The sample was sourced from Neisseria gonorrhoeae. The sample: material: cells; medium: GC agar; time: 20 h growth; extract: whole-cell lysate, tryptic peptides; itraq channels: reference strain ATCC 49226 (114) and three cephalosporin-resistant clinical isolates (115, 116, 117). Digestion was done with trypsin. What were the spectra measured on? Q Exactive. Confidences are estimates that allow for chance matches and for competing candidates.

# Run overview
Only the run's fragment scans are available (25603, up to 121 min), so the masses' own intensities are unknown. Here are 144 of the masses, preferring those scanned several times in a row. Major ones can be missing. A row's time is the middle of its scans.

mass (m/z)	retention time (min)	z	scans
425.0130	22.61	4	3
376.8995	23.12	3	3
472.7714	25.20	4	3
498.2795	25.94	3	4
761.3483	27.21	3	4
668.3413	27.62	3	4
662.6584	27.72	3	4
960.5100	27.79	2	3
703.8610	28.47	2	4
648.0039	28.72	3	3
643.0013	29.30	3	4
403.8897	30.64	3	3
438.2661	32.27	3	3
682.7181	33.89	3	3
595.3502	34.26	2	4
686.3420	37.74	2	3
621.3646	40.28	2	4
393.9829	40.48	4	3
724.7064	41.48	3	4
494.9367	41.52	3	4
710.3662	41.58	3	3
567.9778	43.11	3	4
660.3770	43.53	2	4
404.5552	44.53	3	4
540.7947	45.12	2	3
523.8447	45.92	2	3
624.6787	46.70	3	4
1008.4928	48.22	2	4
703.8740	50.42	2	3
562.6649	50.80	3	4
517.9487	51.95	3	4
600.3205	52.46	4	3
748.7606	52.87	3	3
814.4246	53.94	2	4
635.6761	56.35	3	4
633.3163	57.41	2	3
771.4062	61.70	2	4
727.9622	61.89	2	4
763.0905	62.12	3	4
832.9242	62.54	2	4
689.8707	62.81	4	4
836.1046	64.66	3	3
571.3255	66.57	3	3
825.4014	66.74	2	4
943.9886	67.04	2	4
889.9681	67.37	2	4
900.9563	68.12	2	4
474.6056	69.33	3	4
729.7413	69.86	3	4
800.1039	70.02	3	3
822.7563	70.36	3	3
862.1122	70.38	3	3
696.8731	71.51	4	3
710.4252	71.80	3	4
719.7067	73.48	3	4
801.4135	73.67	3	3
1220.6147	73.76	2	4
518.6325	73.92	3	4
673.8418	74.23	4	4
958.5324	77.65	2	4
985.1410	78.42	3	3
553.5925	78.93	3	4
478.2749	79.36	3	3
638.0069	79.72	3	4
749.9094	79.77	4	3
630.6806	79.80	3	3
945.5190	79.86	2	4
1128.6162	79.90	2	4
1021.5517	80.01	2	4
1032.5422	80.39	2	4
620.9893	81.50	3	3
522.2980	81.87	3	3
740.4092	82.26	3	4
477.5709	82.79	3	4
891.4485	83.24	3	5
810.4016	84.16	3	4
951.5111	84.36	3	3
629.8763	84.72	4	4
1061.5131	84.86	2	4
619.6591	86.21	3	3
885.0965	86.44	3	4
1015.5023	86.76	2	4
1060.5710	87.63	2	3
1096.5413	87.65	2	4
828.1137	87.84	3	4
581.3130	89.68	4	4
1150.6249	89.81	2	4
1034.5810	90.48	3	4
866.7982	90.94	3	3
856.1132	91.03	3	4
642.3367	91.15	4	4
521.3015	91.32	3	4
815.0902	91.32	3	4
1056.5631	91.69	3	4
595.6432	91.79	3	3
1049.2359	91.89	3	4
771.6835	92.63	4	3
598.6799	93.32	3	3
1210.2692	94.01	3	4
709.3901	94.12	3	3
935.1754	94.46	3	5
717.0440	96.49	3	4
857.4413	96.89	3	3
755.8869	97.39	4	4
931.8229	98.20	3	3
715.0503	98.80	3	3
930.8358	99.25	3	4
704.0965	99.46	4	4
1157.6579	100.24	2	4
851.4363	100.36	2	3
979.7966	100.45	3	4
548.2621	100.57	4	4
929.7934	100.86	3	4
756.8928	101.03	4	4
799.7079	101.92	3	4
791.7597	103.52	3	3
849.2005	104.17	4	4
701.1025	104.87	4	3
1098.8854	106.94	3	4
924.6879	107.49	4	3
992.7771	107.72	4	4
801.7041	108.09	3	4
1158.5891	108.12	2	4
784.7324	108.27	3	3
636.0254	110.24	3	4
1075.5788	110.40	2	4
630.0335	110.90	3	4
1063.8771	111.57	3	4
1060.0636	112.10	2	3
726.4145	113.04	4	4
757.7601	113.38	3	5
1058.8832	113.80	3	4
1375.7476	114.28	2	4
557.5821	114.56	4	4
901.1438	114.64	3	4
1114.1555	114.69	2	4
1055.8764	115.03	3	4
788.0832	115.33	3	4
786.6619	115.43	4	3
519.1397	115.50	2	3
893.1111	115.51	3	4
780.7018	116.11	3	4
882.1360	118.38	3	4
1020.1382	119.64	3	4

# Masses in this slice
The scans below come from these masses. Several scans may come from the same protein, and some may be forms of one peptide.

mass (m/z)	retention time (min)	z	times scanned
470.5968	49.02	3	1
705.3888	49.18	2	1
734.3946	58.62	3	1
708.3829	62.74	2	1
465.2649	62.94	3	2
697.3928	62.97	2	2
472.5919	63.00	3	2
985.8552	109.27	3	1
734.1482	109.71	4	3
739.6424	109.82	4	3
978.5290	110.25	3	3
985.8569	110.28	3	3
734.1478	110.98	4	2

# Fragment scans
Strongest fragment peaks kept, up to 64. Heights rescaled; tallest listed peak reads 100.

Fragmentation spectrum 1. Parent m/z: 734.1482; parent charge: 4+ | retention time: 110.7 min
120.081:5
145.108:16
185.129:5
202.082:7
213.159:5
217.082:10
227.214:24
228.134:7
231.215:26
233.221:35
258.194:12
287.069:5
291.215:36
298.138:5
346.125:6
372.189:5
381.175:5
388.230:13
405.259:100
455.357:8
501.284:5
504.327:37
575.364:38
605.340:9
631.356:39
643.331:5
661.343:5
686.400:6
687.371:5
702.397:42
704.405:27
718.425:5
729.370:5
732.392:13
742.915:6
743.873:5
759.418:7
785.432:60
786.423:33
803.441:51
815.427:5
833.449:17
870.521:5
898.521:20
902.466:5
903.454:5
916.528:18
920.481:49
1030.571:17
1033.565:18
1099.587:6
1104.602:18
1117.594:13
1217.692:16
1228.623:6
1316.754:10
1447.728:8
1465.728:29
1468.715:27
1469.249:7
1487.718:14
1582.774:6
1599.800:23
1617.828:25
Best candidate: [iTRAQ4plex]-LFPEATLNSEGSNIVLALSEEAVNK[iTRAQ4plex] (0.99)
Ion assignments: b2+ = 405.259, b6-H2O+ = 785.432, b6+ = 803.441, y7+ = 920.481, b5+ = 702.397, b4+ = 631.356, y4+ = 575.364, y3+ = 504.327, y1+ = 291.215, y5+ = 704.405, b14+ = 1617.828, b14-H2O+ = 1599.800, b7-H2O+ = 898.521, y9+ = 1104.602, y8+ = 1033.565, b7+ = 916.528, y6+ = 833.449, b8+ = 1030.571, y10+ = 1217.692, cleaved tag = 145.108, b13-NH3+ = 1487.718, b9+ = 1117.594, y2-NH3+ = 388.230, b1+ = 258.194, int. SE = 217.082, y11+ = 1316.754, int. NS = 202.082, int. LN = 228.134, int. SEE = 346.125, b10-H2O+ = 1228.623, b9-H2O+ = 1099.587, y5-H2O+ = 686.400, int. IV = 213.159, y7-H2O+ = 902.466, int. PEA = 298.138, imm(F) = 120.081, y7-NH3+ = 903.454, int. LA = 185.129, int. GSNI = 372.189

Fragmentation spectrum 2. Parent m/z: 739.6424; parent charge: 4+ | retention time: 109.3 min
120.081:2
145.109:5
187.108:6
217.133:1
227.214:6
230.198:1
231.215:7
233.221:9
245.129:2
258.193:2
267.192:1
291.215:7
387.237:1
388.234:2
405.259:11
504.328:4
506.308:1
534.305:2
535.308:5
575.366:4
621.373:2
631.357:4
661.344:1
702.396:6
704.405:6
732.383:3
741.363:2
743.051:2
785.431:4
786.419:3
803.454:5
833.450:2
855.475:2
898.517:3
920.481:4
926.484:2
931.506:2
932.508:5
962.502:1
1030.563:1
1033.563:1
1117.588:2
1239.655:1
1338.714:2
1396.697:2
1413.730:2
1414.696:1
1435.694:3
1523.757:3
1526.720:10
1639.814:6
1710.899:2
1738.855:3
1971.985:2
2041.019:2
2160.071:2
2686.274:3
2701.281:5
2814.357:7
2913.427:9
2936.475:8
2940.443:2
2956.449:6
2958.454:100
Relative to scan 1, this peptide measures about 21.98 Da heavier. Recurring here: that scan's b9+, y1+, y3+, y4+, y5+, y6+, y7+ and y8+. Moved by the same mass: that scan's b14+ to 1639.814.
Best candidate: [iTRAQ4plex]-LFPEATLNSEGSNIVLALSEEAVNK[iTRAQ4plex] with a sodium ion in place of a proton (+21.982 Da); the site is not settled (0.90)
Ion assignments: b2+ = 405.259, b13+ = 1526.720, y1+ = 291.215, b5+ = 702.396, b14+ = 1639.814, y5+ = 704.405, cleaved tag = 145.109, b6+ = 803.454, y7+ = 920.481, b4+ = 631.357, b6-H2O+ = 785.431, y3+ = 504.328, y4+ = 575.366, b15+ = 1738.855, b7-H2O+ = 898.517, b1+ = 258.193, y2-NH3+ = 388.234, imm(F) = 120.081, y6+ = 833.450, b9+ = 1117.588, y8+ = 1033.563, a1+ = 230.198, b8+ = 1030.563

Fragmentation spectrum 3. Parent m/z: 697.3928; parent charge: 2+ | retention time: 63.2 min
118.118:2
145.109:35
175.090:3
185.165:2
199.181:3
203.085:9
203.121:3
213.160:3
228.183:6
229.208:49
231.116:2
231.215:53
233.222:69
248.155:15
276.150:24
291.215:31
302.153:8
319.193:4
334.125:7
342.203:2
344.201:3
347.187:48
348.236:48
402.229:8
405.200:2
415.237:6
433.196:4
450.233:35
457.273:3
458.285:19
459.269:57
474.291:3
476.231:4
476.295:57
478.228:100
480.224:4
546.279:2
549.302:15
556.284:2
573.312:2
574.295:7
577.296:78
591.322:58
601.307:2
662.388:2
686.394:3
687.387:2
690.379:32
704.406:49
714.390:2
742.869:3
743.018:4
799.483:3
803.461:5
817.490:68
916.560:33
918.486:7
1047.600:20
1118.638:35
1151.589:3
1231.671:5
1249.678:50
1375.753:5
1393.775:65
Best candidate: [iTRAQ4plex]-MAMVLIDQGK[iTRAQ4plex] (0.99)
Ion assignments: b3+ = 478.228, b4+ = 577.296, y6+ = 817.490, precursor+ = 1393.775, y4+ = 591.322, y3+ = 476.295, y3-NH3+ = 459.269, y5+ = 704.406, y2+ = 348.236, b2+ = 347.187, a3+ = 450.233, cleaved tag = 145.109, y9+ = 1118.638, y7+ = 916.560, b5+ = 690.379, y1+ = 291.215, b1+ = 276.150, y8+ = 1047.600, y3-H2O+ = 458.285, a4+ = 549.302, a1+ = 248.155, int. AM = 203.085, int. AMV = 302.153, b7+ = 918.486, y4-NH3+ = 574.295, int. AMVL = 415.237, b6+ = 803.461, a2+ = 319.193, y5-H2O+ = 686.394, int. VL = 213.160, int. MV-CO = 203.121, y6-H2O+ = 799.483, int. AM-CO = 175.090, int. MVL = 344.201, int. MV = 231.116, int. VL-CO = 185.165, y4-H2O+ = 573.312, y5-NH3+ = 687.387, int. LID = 342.203, a5+ = 662.388

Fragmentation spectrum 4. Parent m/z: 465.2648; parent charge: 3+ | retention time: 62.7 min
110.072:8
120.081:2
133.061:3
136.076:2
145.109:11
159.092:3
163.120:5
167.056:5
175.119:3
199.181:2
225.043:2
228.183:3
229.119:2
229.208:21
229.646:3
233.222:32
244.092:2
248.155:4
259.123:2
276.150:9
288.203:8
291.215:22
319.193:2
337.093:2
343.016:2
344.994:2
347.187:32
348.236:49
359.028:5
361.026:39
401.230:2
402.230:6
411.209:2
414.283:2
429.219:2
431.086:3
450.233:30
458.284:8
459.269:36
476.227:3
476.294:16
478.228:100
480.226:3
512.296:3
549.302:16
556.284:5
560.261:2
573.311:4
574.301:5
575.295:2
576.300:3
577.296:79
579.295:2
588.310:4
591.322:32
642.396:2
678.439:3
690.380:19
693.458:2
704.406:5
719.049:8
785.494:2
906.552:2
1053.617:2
The same neutral mass as scan 3, in a different charge state. The peaks in common include that scan's b3+, b4+, b5+, y1+, y2+, y3+, y4+ and y5+.
Best candidate: [iTRAQ4plex]-MAMVLIDQGK[iTRAQ4plex] (0.99)
Ion assignments: b3+ = 478.228, b4+ = 577.296, y2+ = 348.236, y4+ = 591.322, b2+ = 347.187, a3+ = 450.233, y1+ = 291.215, b5+ = 690.380, y3+ = 476.294, a4+ = 549.302, cleaved tag = 145.109, b1+ = 276.150, y3-H2O+ = 458.284, y5+ = 704.406, y4-NH3+ = 574.301, y4-H2O+ = 573.311, a1+ = 248.155, int. DQ = 244.092, int. ID = 229.119, a2+ = 319.193

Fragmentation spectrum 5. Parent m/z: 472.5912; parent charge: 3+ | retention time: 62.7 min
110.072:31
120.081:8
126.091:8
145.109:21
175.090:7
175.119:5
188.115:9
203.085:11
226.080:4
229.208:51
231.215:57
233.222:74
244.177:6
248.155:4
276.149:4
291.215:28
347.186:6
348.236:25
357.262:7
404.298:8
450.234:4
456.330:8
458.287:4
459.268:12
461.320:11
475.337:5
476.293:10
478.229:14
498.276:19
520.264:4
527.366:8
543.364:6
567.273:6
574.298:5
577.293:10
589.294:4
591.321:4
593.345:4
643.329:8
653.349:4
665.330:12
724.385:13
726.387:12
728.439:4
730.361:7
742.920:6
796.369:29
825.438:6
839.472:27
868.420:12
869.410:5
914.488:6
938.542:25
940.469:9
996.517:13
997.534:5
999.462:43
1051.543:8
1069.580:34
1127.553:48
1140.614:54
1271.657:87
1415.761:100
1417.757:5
Best candidate: unknown

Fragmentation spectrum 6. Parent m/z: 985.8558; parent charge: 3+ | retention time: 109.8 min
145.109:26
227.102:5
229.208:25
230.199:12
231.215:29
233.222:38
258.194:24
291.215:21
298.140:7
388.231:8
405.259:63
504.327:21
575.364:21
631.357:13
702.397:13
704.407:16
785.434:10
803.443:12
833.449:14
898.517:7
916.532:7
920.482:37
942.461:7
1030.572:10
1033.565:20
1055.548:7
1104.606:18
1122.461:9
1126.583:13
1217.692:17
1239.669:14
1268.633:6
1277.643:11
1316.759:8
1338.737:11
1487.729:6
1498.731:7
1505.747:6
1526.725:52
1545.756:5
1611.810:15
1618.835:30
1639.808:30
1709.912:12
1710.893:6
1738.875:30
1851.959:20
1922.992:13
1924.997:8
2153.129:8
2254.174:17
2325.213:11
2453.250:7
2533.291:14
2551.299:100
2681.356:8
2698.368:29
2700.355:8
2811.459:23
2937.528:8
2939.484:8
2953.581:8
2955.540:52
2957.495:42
Same neutral mass as scan 2, in a different charge state and at about the same time. The peaks in common include that scan's b15+, y1+, y3+, y4+, y5+, y6+, y7+ and y8+.
Best candidate: [iTRAQ4plex]-LFPEATLNSEGSNIVLALSEEAVNK[iTRAQ4plex] with a sodium ion in place of a proton (+21.982 Da) (unlocalised) (0.90)
Ion assignments: b23+ = 2551.299, b2+ = 405.259, b13+ = 1526.725, precursor+ = 2955.540, y7+ = 920.482, b14+ = 1639.808, b15+ = 1738.875, y24+ = 2698.368, cleaved tag = 145.109, b1+ = 258.194, y1+ = 291.215, y3+ = 504.327, y4+ = 575.364, y8+ = 1033.565, b16+ = 1851.959, y9+ = 1104.606, y20+ = 2254.174, y10+ = 1217.692, y5+ = 704.407, a14+ = 1611.810, b23-H2O+ = 2533.291, y6+ = 833.449, b17+ = 1922.992, b5+ = 702.397, b4+ = 631.357, a1+ = 230.199, b6+ = 803.443, y21+ = 2325.213, b8+ = 1030.572, b6-H2O+ = 785.434, y11+ = 1316.759, y24-NH3+ = 2681.356, y2-NH3+ = 388.231, y19+ = 2153.129, b7+ = 916.532, int. PEA = 298.140, a13+ = 1498.731, b7-H2O+ = 898.517, b10+ = 1268.633, int. PE = 227.102

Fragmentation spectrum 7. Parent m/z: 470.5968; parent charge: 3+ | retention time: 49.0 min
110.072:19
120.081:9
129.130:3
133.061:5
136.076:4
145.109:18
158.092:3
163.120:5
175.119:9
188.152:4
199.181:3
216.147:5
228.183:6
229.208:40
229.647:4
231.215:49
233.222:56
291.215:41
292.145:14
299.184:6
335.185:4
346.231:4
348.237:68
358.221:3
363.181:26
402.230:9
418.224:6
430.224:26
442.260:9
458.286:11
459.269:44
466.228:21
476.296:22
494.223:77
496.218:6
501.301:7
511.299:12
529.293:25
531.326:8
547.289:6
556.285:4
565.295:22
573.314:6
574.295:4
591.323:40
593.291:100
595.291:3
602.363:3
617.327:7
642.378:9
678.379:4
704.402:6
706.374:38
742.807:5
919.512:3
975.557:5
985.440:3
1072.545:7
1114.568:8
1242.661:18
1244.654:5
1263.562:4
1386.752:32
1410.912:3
Against scan 4, the neutral mass is about 16.00 Da heavier. Recurring here: that scan's y1+, y2+, y3+, y4+ and y5+. Moved by the same mass: that scan's b1+ to 292.145, b2+ to 363.181, b3+ to 494.223, b4+ to 593.291, b5+ to 706.374.
Best candidate: [iTRAQ4plex]-M[Oxidation]AMVLIDQGK[iTRAQ4plex] (0.99)
Ion assignments: b4+ = 593.291, b3+ = 494.223, y2+ = 348.237, y3-NH3+ = 459.269, y1+ = 291.215, y4+ = 591.323, b5+ = 706.374, b2+ = 363.181, b3-CH4SO+ = 430.224, b4-CH4SO+ = 529.293, y3+ = 476.296, a4+ = 565.295, a3+ = 466.228, cleaved tag = 145.109, b1+ = 292.145, y3-H2O+ = 458.286, b5-CH4SO+ = 642.378, b2-CH4SO+ = 299.184, y5+ = 704.402, y4-H2O+ = 573.314, a5+ = 678.379, a2+ = 335.185, y4-NH3+ = 574.295

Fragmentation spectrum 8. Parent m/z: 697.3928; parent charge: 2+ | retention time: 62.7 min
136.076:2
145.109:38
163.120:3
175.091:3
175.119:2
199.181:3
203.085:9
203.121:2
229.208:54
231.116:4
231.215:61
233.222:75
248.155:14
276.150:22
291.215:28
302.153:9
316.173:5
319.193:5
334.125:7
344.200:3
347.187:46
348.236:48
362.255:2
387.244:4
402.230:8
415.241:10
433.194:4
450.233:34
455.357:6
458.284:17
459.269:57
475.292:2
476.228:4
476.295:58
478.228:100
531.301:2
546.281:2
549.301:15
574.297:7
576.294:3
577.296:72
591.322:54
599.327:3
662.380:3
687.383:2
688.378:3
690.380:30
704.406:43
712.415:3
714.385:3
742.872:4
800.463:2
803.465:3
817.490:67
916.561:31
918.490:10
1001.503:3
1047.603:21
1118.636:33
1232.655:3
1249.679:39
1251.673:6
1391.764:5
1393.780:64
The same precursor as scan 3. Shared peaks include that scan's y2+, y3+, y4+, y5+, y6+, y7+, y8+ and y9+.
Best candidate: [iTRAQ4plex]-MAMVLIDQGK[iTRAQ4plex] (0.99)
Ion assignments: b3+ = 478.228, b4+ = 577.296, y6+ = 817.490, precursor+ = 1393.780, y3+ = 476.295, y3-NH3+ = 459.269, y4+ = 591.322, y2+ = 348.236, b2+ = 347.187, y5+ = 704.406, cleaved tag = 145.109, a3+ = 450.233, y9+ = 1118.636, y7+ = 916.561, b5+ = 690.380, y1+ = 291.215, b1+ = 276.150, y8+ = 1047.603, y3-H2O+ = 458.284, a4+ = 549.301, a1+ = 248.155, int. AMVL = 415.241, b7+ = 918.490, int. AM = 203.085, int. AMV = 302.153, y4-NH3+ = 574.297, a2+ = 319.193, int. MV = 231.116, int. MVL = 344.200, b6+ = 803.465, int. AM-CO = 175.091, y5-NH3+ = 687.383, y6-NH3+ = 800.463, int. MV-CO = 203.121

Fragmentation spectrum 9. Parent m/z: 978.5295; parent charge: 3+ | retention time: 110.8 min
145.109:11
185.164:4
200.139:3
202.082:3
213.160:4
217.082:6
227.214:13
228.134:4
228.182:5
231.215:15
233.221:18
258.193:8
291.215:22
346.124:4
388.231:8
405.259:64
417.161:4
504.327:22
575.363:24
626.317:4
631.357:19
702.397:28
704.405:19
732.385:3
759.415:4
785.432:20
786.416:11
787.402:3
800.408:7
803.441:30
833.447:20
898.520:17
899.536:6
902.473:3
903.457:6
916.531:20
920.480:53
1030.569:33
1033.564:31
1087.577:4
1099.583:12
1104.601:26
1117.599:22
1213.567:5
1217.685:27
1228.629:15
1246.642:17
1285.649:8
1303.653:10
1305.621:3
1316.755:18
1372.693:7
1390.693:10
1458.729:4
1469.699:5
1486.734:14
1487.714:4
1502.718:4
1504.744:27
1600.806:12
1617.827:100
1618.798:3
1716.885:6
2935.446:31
The same neutral mass as scan 1, at another charge and at about the same time. The peaks in common include that scan's y4+, y5+, y6+, y7+, y8+, y9+, y10+ and y11+.
Best candidate: [iTRAQ4plex]-LFPEATLNSEGSNIVLALSEEAVNK[iTRAQ4plex] (0.99)
Ion assignments: b14+ = 1617.827, b2+ = 405.259, y7+ = 920.480, b8+ = 1030.569, y8+ = 1033.564, b6+ = 803.441, b5+ = 702.397, y10+ = 1217.685, b13+ = 1504.744, y9+ = 1104.601, y4+ = 575.363, y3+ = 504.327, b9+ = 1117.599, y1+ = 291.215, b7+ = 916.531, b6-H2O+ = 785.432, y6+ = 833.447, b4+ = 631.357, y5+ = 704.405, y11+ = 1316.755, b7-H2O+ = 898.520, b10+ = 1246.642, b10-H2O+ = 1228.629, b13-H2O+ = 1486.734, b14-NH3+ = 1600.806, b9-H2O+ = 1099.583, cleaved tag = 145.109, b12+ = 1390.693, b11+ = 1303.653, b1+ = 258.193, b11-H2O+ = 1285.649, y2-NH3+ = 388.231, b12-H2O+ = 1372.693, b15+ = 1716.885, y7-NH3+ = 903.457, int. SE = 217.082, b13-NH3+ = 1487.714, int. PEATLN = 626.317, int. IV = 213.160, int. LN = 228.134, int. SEE = 346.124, int. SEEA = 417.161, y9-NH3+ = 1087.577, int. IV-CO = 185.164, int. NS = 202.082, y7-H2O+ = 902.473, int. LN-CO = 200.139

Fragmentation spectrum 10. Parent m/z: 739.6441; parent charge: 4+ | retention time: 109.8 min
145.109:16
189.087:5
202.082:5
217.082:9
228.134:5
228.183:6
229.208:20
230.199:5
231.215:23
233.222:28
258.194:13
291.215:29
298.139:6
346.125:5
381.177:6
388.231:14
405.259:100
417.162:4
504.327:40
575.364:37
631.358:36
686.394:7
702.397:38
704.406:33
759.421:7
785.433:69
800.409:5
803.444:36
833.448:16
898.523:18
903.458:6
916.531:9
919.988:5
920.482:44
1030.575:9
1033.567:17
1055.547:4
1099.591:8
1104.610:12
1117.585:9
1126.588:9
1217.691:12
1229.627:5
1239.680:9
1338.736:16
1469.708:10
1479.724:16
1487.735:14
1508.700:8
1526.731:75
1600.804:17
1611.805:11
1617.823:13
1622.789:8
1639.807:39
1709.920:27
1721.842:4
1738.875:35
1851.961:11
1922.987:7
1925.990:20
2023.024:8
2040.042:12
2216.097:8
Same neutral mass as scan 6, at another charge and at about the same time. The peaks in common include that scan's y3+, y4+, y5+, y6+, y7+, y8+, y9+ and y10+.
Best candidate: [iTRAQ4plex]-LFPEATLNSEGSNIVLALSEEAVNK[iTRAQ4plex] + a sodium ion in place of a proton (+21.982 Da) (site open) (0.90)
Ion assignments: b2+ = 405.259, b13+ = 1526.731, b6-H2O+ = 785.433, y7+ = 920.482, y3+ = 504.327, b14+ = 1639.807, b5+ = 702.397, y4+ = 575.364, b4+ = 631.358, b6+ = 803.444, b15+ = 1738.875, y5+ = 704.406, y1+ = 291.215, y17+ = 1925.990, b7-H2O+ = 898.523, y8+ = 1033.567, y6+ = 833.448, cleaved tag = 145.109, y2-NH3+ = 388.231, b1+ = 258.194, y9+ = 1104.610, y18+ = 2040.042, y10+ = 1217.691, b16+ = 1851.961, a14+ = 1611.805, b8+ = 1030.575, int. SE = 217.082, b7+ = 916.531, b9-H2O+ = 1099.591, b13-H2O+ = 1508.700, b14-NH3+ = 1622.789, y18-NH3+ = 2023.024, b17+ = 1922.987, y5-H2O+ = 686.394, int. PEA = 298.139, y7-NH3+ = 903.458, int. LN = 228.134, y16++ = 919.988, a1+ = 230.199, int. NS = 202.082, int. SE-CO = 189.087, int. SEE = 346.125, b15-NH3+ = 1721.842, int. SEEA = 417.162

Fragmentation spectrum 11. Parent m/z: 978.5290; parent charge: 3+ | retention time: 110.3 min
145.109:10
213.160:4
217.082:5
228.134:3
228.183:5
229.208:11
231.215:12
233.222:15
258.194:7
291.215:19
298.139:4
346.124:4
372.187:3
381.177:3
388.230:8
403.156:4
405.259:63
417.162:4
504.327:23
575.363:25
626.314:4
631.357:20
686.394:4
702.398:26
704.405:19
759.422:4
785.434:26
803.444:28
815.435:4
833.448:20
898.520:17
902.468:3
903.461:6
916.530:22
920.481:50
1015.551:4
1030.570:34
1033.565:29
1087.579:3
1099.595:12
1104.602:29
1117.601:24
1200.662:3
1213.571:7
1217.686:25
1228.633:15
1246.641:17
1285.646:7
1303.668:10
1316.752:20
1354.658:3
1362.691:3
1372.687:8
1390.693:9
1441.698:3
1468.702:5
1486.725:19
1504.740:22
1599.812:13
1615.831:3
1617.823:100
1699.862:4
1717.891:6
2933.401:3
The same neutral mass as scan 1, in a different charge state and at about the same time. The peaks in common include scan 1's y4+, y5+, y6+, y7+, y8+, y9+, y10+ and y11+.
Best candidate: [iTRAQ4plex]-LFPEATLNSEGSNIVLALSEEAVNK[iTRAQ4plex] (0.99)
Ion assignments: b14+ = 1617.823, b2+ = 405.259, y7+ = 920.481, b8+ = 1030.570, y9+ = 1104.602, y8+ = 1033.565, b6+ = 803.444, b5+ = 702.398, b6-H2O+ = 785.434, y10+ = 1217.686, y4+ = 575.363, b9+ = 1117.601, y3+ = 504.327, b13+ = 1504.740, b7+ = 916.530, b4+ = 631.357, y6+ = 833.448, y11+ = 1316.752, y5+ = 704.405, y1+ = 291.215, b13-H2O+ = 1486.725, b7-H2O+ = 898.520, b10+ = 1246.641, b10-H2O+ = 1228.633, b14-H2O+ = 1599.812, b9-H2O+ = 1099.595, b11+ = 1303.668, cleaved tag = 145.109, b12+ = 1390.693, y2-NH3+ = 388.230, b12-H2O+ = 1372.687, b1+ = 258.194, b11-H2O+ = 1285.646, y7-NH3+ = 903.461, int. SE = 217.082, y6-H2O+ = 815.435, int. PEATLN = 626.314, int. IV = 213.160, int. SEEA = 417.162, y8-H2O+ = 1015.551, b15-NH3+ = 1699.862, int. SEE = 346.124, int. PEA = 298.139, y5-H2O+ = 686.394, y10-NH3+ = 1200.662, int. LN = 228.134, y7-H2O+ = 902.468, int. GSNI = 372.187, y9-NH3+ = 1087.579

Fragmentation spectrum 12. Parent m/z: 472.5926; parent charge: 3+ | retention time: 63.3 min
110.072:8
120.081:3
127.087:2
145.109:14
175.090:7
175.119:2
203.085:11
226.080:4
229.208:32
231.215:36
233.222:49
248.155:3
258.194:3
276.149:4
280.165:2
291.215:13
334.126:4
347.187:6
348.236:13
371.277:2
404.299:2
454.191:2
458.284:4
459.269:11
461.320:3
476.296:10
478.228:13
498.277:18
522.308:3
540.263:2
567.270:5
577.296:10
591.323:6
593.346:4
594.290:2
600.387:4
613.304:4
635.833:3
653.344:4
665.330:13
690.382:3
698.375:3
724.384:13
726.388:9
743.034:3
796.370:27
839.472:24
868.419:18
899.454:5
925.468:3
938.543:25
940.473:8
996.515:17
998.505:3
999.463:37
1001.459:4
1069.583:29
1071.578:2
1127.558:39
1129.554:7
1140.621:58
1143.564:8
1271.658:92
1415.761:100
Against scan 4, this peptide measures about 21.98 Da heavier. Recurring here: that scan's b1+, b2+, b3+, b4+, b5+, y1+, y2+ and y3+. Moved by the same mass: that scan's y4+ to 613.304, y5+ to 726.388.
Best candidate: [iTRAQ4plex]-MAMVLIDQGK[iTRAQ4plex] plus a sodium ion in place of a proton (+21.982 Da), site not determined (0.90)
Ion assignments: precursor+ = 1415.761, y9+ = 1140.621, y8+ = 1069.583, y7+ = 938.543, y6+ = 839.472, cleaved tag = 145.109, b3+ = 478.228, y2+ = 348.236, y1+ = 291.215, y3-NH3+ = 459.269, b4+ = 577.296, y3+ = 476.296, y5+ = 726.388, b7+ = 940.473, b2+ = 347.187, y4+ = 613.304, b1+ = 276.149, y3-H2O+ = 458.284, b5+ = 690.382, a1+ = 248.155

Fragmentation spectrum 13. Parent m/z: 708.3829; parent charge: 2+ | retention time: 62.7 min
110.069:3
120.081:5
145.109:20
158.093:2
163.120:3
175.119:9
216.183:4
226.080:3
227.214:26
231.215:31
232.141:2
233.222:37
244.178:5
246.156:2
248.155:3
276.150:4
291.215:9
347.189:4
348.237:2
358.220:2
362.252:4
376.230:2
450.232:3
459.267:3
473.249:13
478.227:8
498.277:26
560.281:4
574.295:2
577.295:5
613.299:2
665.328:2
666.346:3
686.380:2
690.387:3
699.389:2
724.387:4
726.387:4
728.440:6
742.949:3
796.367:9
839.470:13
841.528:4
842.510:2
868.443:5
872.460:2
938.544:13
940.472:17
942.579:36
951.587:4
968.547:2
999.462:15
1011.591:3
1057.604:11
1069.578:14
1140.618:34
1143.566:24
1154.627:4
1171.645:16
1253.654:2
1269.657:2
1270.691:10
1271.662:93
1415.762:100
The same neutral mass as scan 12, at another charge. The peaks in common include that scan's y1+, y2+, y4+, y5+, y6+, y7+, y8+ and y9+.
Best candidate: [iTRAQ4plex]-MAMVLIDQGK[iTRAQ4plex] + a sodium ion in place of a proton (+21.982 Da) (site open) (0.90)
Ion assignments: precursor+ = 1415.762, y9+ = 1140.618, cleaved tag = 145.109, b7+ = 940.472, y8+ = 1069.578, y7+ = 938.544, y6+ = 839.470, y1+ = 291.215, b3+ = 478.227, b4+ = 577.295, b2+ = 347.189, b1+ = 276.150, y5+ = 726.387, a3+ = 450.232, a1+ = 248.155, b5+ = 690.387, y3-NH3+ = 459.267, y4+ = 613.299, y2+ = 348.237

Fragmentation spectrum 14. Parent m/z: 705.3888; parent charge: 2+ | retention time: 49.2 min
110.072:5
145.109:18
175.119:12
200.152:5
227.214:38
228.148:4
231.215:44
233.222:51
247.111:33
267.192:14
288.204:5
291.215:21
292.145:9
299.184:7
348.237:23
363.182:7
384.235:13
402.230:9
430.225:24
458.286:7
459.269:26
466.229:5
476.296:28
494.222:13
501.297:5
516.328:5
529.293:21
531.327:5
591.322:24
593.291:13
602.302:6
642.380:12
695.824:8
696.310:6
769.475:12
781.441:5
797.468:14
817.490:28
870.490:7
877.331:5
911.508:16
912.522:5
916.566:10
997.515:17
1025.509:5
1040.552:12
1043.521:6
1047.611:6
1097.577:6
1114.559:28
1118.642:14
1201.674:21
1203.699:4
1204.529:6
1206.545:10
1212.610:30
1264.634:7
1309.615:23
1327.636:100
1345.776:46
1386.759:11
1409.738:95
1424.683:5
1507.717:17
The same neutral mass as scan 7, at another charge and at about the same time. Recurring here: that scan's b1+, b2+, b3+, b4+, y1+, y2+, y3+ and y4+.
Best candidate: [iTRAQ4plex]-M[Oxidation]AMVLIDQGK[iTRAQ4plex] (0.99)
Ion assignments: y6+ = 817.490, y3+ = 476.296, y3-NH3+ = 459.269, y4+ = 591.322, b3-CH4SO+ = 430.225, y2+ = 348.237, y1+ = 291.215, b4-CH4SO+ = 529.293, cleaved tag = 145.109, y9+ = 1118.642, b3+ = 494.222, b4+ = 593.291, b5-CH4SO+ = 642.380, y7+ = 916.566, b1+ = 292.145, b2+ = 363.182, y3-H2O+ = 458.286, b2-CH4SO+ = 299.184, b7-CH4SO+ = 870.490, a3+ = 466.229

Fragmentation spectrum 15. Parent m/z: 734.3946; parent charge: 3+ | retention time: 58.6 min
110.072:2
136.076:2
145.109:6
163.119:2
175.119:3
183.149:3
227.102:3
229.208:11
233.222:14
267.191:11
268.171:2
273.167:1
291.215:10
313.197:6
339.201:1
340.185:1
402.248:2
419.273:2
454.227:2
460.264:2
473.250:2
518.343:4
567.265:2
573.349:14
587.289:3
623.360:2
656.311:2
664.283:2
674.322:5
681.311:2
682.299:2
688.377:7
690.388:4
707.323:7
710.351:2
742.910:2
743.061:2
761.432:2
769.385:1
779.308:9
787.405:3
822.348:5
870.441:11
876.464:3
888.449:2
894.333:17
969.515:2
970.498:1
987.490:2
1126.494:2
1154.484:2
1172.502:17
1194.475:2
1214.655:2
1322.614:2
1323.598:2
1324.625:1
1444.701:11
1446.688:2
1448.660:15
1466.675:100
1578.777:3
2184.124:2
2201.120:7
Best candidate: [iTRAQ4plex]-QAENSLTVPLQDAGDVQK[iTRAQ4plex] (0.99)
Ion assignments: b7-H2O+ = 870.441, y1+ = 291.215, cleaved tag = 145.109, b5+ = 674.322, y3+ = 518.343, y5+ = 690.388, b6+ = 787.405, b4+ = 587.289, y7+ = 876.464, y2-NH3+ = 402.248, y2+ = 419.273, b7+ = 888.449, b5-H2O+ = 656.311, y6+ = 761.432, y10+ = 1214.655, b8-H2O+ = 969.515, y8-NH3+ = 987.490, b3+ = 473.250, b8-NH3+ = 970.498, b6-H2O+ = 769.385, b1+ = 273.167

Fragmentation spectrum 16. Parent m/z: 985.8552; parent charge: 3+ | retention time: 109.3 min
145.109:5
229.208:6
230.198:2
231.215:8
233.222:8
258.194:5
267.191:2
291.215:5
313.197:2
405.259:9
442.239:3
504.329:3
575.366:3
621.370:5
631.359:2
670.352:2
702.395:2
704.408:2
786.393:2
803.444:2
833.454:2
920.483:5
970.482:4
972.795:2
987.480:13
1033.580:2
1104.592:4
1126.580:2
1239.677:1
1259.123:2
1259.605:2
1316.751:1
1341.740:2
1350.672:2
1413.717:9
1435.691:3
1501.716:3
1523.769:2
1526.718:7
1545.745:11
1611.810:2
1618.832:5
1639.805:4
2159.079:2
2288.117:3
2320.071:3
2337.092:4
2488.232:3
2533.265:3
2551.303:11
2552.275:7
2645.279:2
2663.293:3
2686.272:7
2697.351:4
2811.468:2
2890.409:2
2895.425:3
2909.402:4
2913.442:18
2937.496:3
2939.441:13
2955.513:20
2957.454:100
The same precursor as scan 6. Recurring here: that scan's y3+, y4+, y5+, y6+, y7+, y8+, y9+ and y11+.
Best candidate: [iTRAQ4plex]-LFPEATLNSEGSNIVLALSEEAVNK[iTRAQ4plex] with a sodium ion in place of a proton (+21.982 Da) (unlocalised) (0.90)
Ion assignments: b23+ = 2551.303, b2+ = 405.259, b13+ = 1526.718, y1+ = 291.215, cleaved tag = 145.109, y7+ = 920.483, b1+ = 258.194, b14+ = 1639.805, y9+ = 1104.592, y4+ = 575.366, b23-H2O+ = 2533.265, y3+ = 504.329, b6+ = 803.444, y5+ = 704.408, a1+ = 230.198, b5+ = 702.395, y8+ = 1033.580, b4+ = 631.359, a14+ = 1611.810, y6+ = 833.454, y11+ = 1316.751

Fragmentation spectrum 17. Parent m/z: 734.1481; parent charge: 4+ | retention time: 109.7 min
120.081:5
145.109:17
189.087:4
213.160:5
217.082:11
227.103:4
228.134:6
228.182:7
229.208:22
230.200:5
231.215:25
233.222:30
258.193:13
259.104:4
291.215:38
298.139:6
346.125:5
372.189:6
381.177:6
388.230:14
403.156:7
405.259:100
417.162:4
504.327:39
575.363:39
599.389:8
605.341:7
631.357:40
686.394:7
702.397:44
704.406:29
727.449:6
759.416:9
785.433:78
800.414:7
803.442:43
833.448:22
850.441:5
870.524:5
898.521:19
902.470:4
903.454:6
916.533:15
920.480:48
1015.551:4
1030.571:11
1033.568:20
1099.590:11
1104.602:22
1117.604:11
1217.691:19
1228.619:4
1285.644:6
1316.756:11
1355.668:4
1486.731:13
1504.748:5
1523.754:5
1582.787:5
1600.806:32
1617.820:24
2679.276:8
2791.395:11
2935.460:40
Same precursor as scan 1. Shared peaks include that scan's y4+, y5+, y6+, y7+, y8+, y9+, y10+ and y11+.
Best candidate: [iTRAQ4plex]-LFPEATLNSEGSNIVLALSEEAVNK[iTRAQ4plex] (0.99)
Ion assignments: b2+ = 405.259, b6-H2O+ = 785.433, y7+ = 920.480, b5+ = 702.397, b6+ = 803.442, b4+ = 631.357, y3+ = 504.327, y4+ = 575.363, y1+ = 291.215, b14-NH3+ = 1600.806, y5+ = 704.406, b14+ = 1617.820, y9+ = 1104.602, y6+ = 833.448, y8+ = 1033.568, y10+ = 1217.691, b7-H2O+ = 898.521, cleaved tag = 145.109, b7+ = 916.533, y2-NH3+ = 388.230, b1+ = 258.193, b13-H2O+ = 1486.731, b9+ = 1117.604, b8+ = 1030.571, b9-H2O+ = 1099.590, y11+ = 1316.756, int. SE = 217.082, y5-H2O+ = 686.394, int. LN = 228.134, y7-NH3+ = 903.454, b11-H2O+ = 1285.644, int. PEA = 298.139, int. GSNI = 372.189, a1+ = 230.200, int. SEE = 346.125, imm(F) = 120.081, b13+ = 1504.748, int. IV = 213.160, int. SEEA = 417.162, y7-H2O+ = 902.470, int. SE-CO = 189.087, int. PE = 227.103, int. GSN = 259.104, y8-H2O+ = 1015.551

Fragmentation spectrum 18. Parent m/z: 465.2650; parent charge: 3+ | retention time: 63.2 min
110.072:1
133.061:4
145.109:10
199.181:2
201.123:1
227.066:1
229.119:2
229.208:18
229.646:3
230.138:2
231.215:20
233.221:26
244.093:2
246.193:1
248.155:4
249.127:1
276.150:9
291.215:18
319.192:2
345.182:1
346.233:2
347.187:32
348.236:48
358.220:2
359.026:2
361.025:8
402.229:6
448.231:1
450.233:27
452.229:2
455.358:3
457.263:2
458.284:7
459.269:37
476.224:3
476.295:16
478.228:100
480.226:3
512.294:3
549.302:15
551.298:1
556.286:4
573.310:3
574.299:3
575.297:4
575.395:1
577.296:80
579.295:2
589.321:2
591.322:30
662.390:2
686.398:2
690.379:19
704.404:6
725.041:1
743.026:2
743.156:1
The same precursor as scan 4. Shared peaks include scan 4's b3+, b4+, b5+, y1+, y2+, y3+, y4+ and y5+.
Best candidate: [iTRAQ4plex]-MAMVLIDQGK[iTRAQ4plex] (0.99)
Ion assignments: b3+ = 478.228, b4+ = 577.296, y2+ = 348.236, b2+ = 347.187, y4+ = 591.322, a3+ = 450.233, b5+ = 690.379, y1+ = 291.215, y3+ = 476.295, a4+ = 549.302, cleaved tag = 145.109, b1+ = 276.150, y3-H2O+ = 458.284, y5+ = 704.404, a1+ = 248.155, y4-H2O+ = 573.310, y4-NH3+ = 574.299, a2+ = 319.192, int. ID = 229.119, int. DQ = 244.093, y5-H2O+ = 686.398, y3-NH3++ = 230.138, int. ID-CO = 201.123

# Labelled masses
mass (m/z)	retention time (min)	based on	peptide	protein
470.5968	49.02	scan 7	[iTRAQ4plex]-M[Oxidation]AMVLIDQGK[iTRAQ4plex]	secD
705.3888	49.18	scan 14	[iTRAQ4plex]-M[Oxidation]AMVLIDQGK[iTRAQ4plex]	secD
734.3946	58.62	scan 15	[iTRAQ4plex]-QAENSLTVPLQDAGDVQK[iTRAQ4plex]	secD
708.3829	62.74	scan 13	[iTRAQ4plex]-MAMVLIDQGK[iTRAQ4plex] + a sodium ion in place of a proton (+21.982 Da) (site open)	secD
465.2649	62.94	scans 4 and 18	[iTRAQ4plex]-MAMVLIDQGK[iTRAQ4plex]	secD
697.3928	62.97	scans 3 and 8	[iTRAQ4plex]-MAMVLIDQGK[iTRAQ4plex]	secD
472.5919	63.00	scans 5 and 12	[iTRAQ4plex]-MAMVLIDQGK[iTRAQ4plex], carrying a sodium ion in place of a proton (+21.982 Da) at an undetermined site	secD
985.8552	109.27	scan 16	[iTRAQ4plex]-LFPEATLNSEGSNIVLALSEEAVNK[iTRAQ4plex], carrying a sodium ion in place of a proton (+21.982 Da) at an undetermined site	secD
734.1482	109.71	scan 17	[iTRAQ4plex]-LFPEATLNSEGSNIVLALSEEAVNK[iTRAQ4plex]	secD
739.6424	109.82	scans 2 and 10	[iTRAQ4plex]-LFPEATLNSEGSNIVLALSEEAVNK[iTRAQ4plex] and a sodium ion in place of a proton (+21.982 Da), position not fixed by the fragments	secD
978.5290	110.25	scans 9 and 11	[iTRAQ4plex]-LFPEATLNSEGSNIVLALSEEAVNK[iTRAQ4plex]	secD
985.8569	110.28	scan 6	[iTRAQ4plex]-LFPEATLNSEGSNIVLALSEEAVNK[iTRAQ4plex] with a sodium ion in place of a proton (+21.982 Da); the site is not settled	secD
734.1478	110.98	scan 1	[iTRAQ4plex]-LFPEATLNSEGSNIVLALSEEAVNK[iTRAQ4plex]	secD

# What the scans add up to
- Scans 1, 2, 3, 4, 6, 7, 8, 9, 10, 11, 12, 13, 14, 15, 16, 17 and 18: 3 peptides of Protein translocase subunit SecD (secD, A0AAX2TQ52). These scans cover residues 171-188, 196-220 and 367-376 of its 618 residues.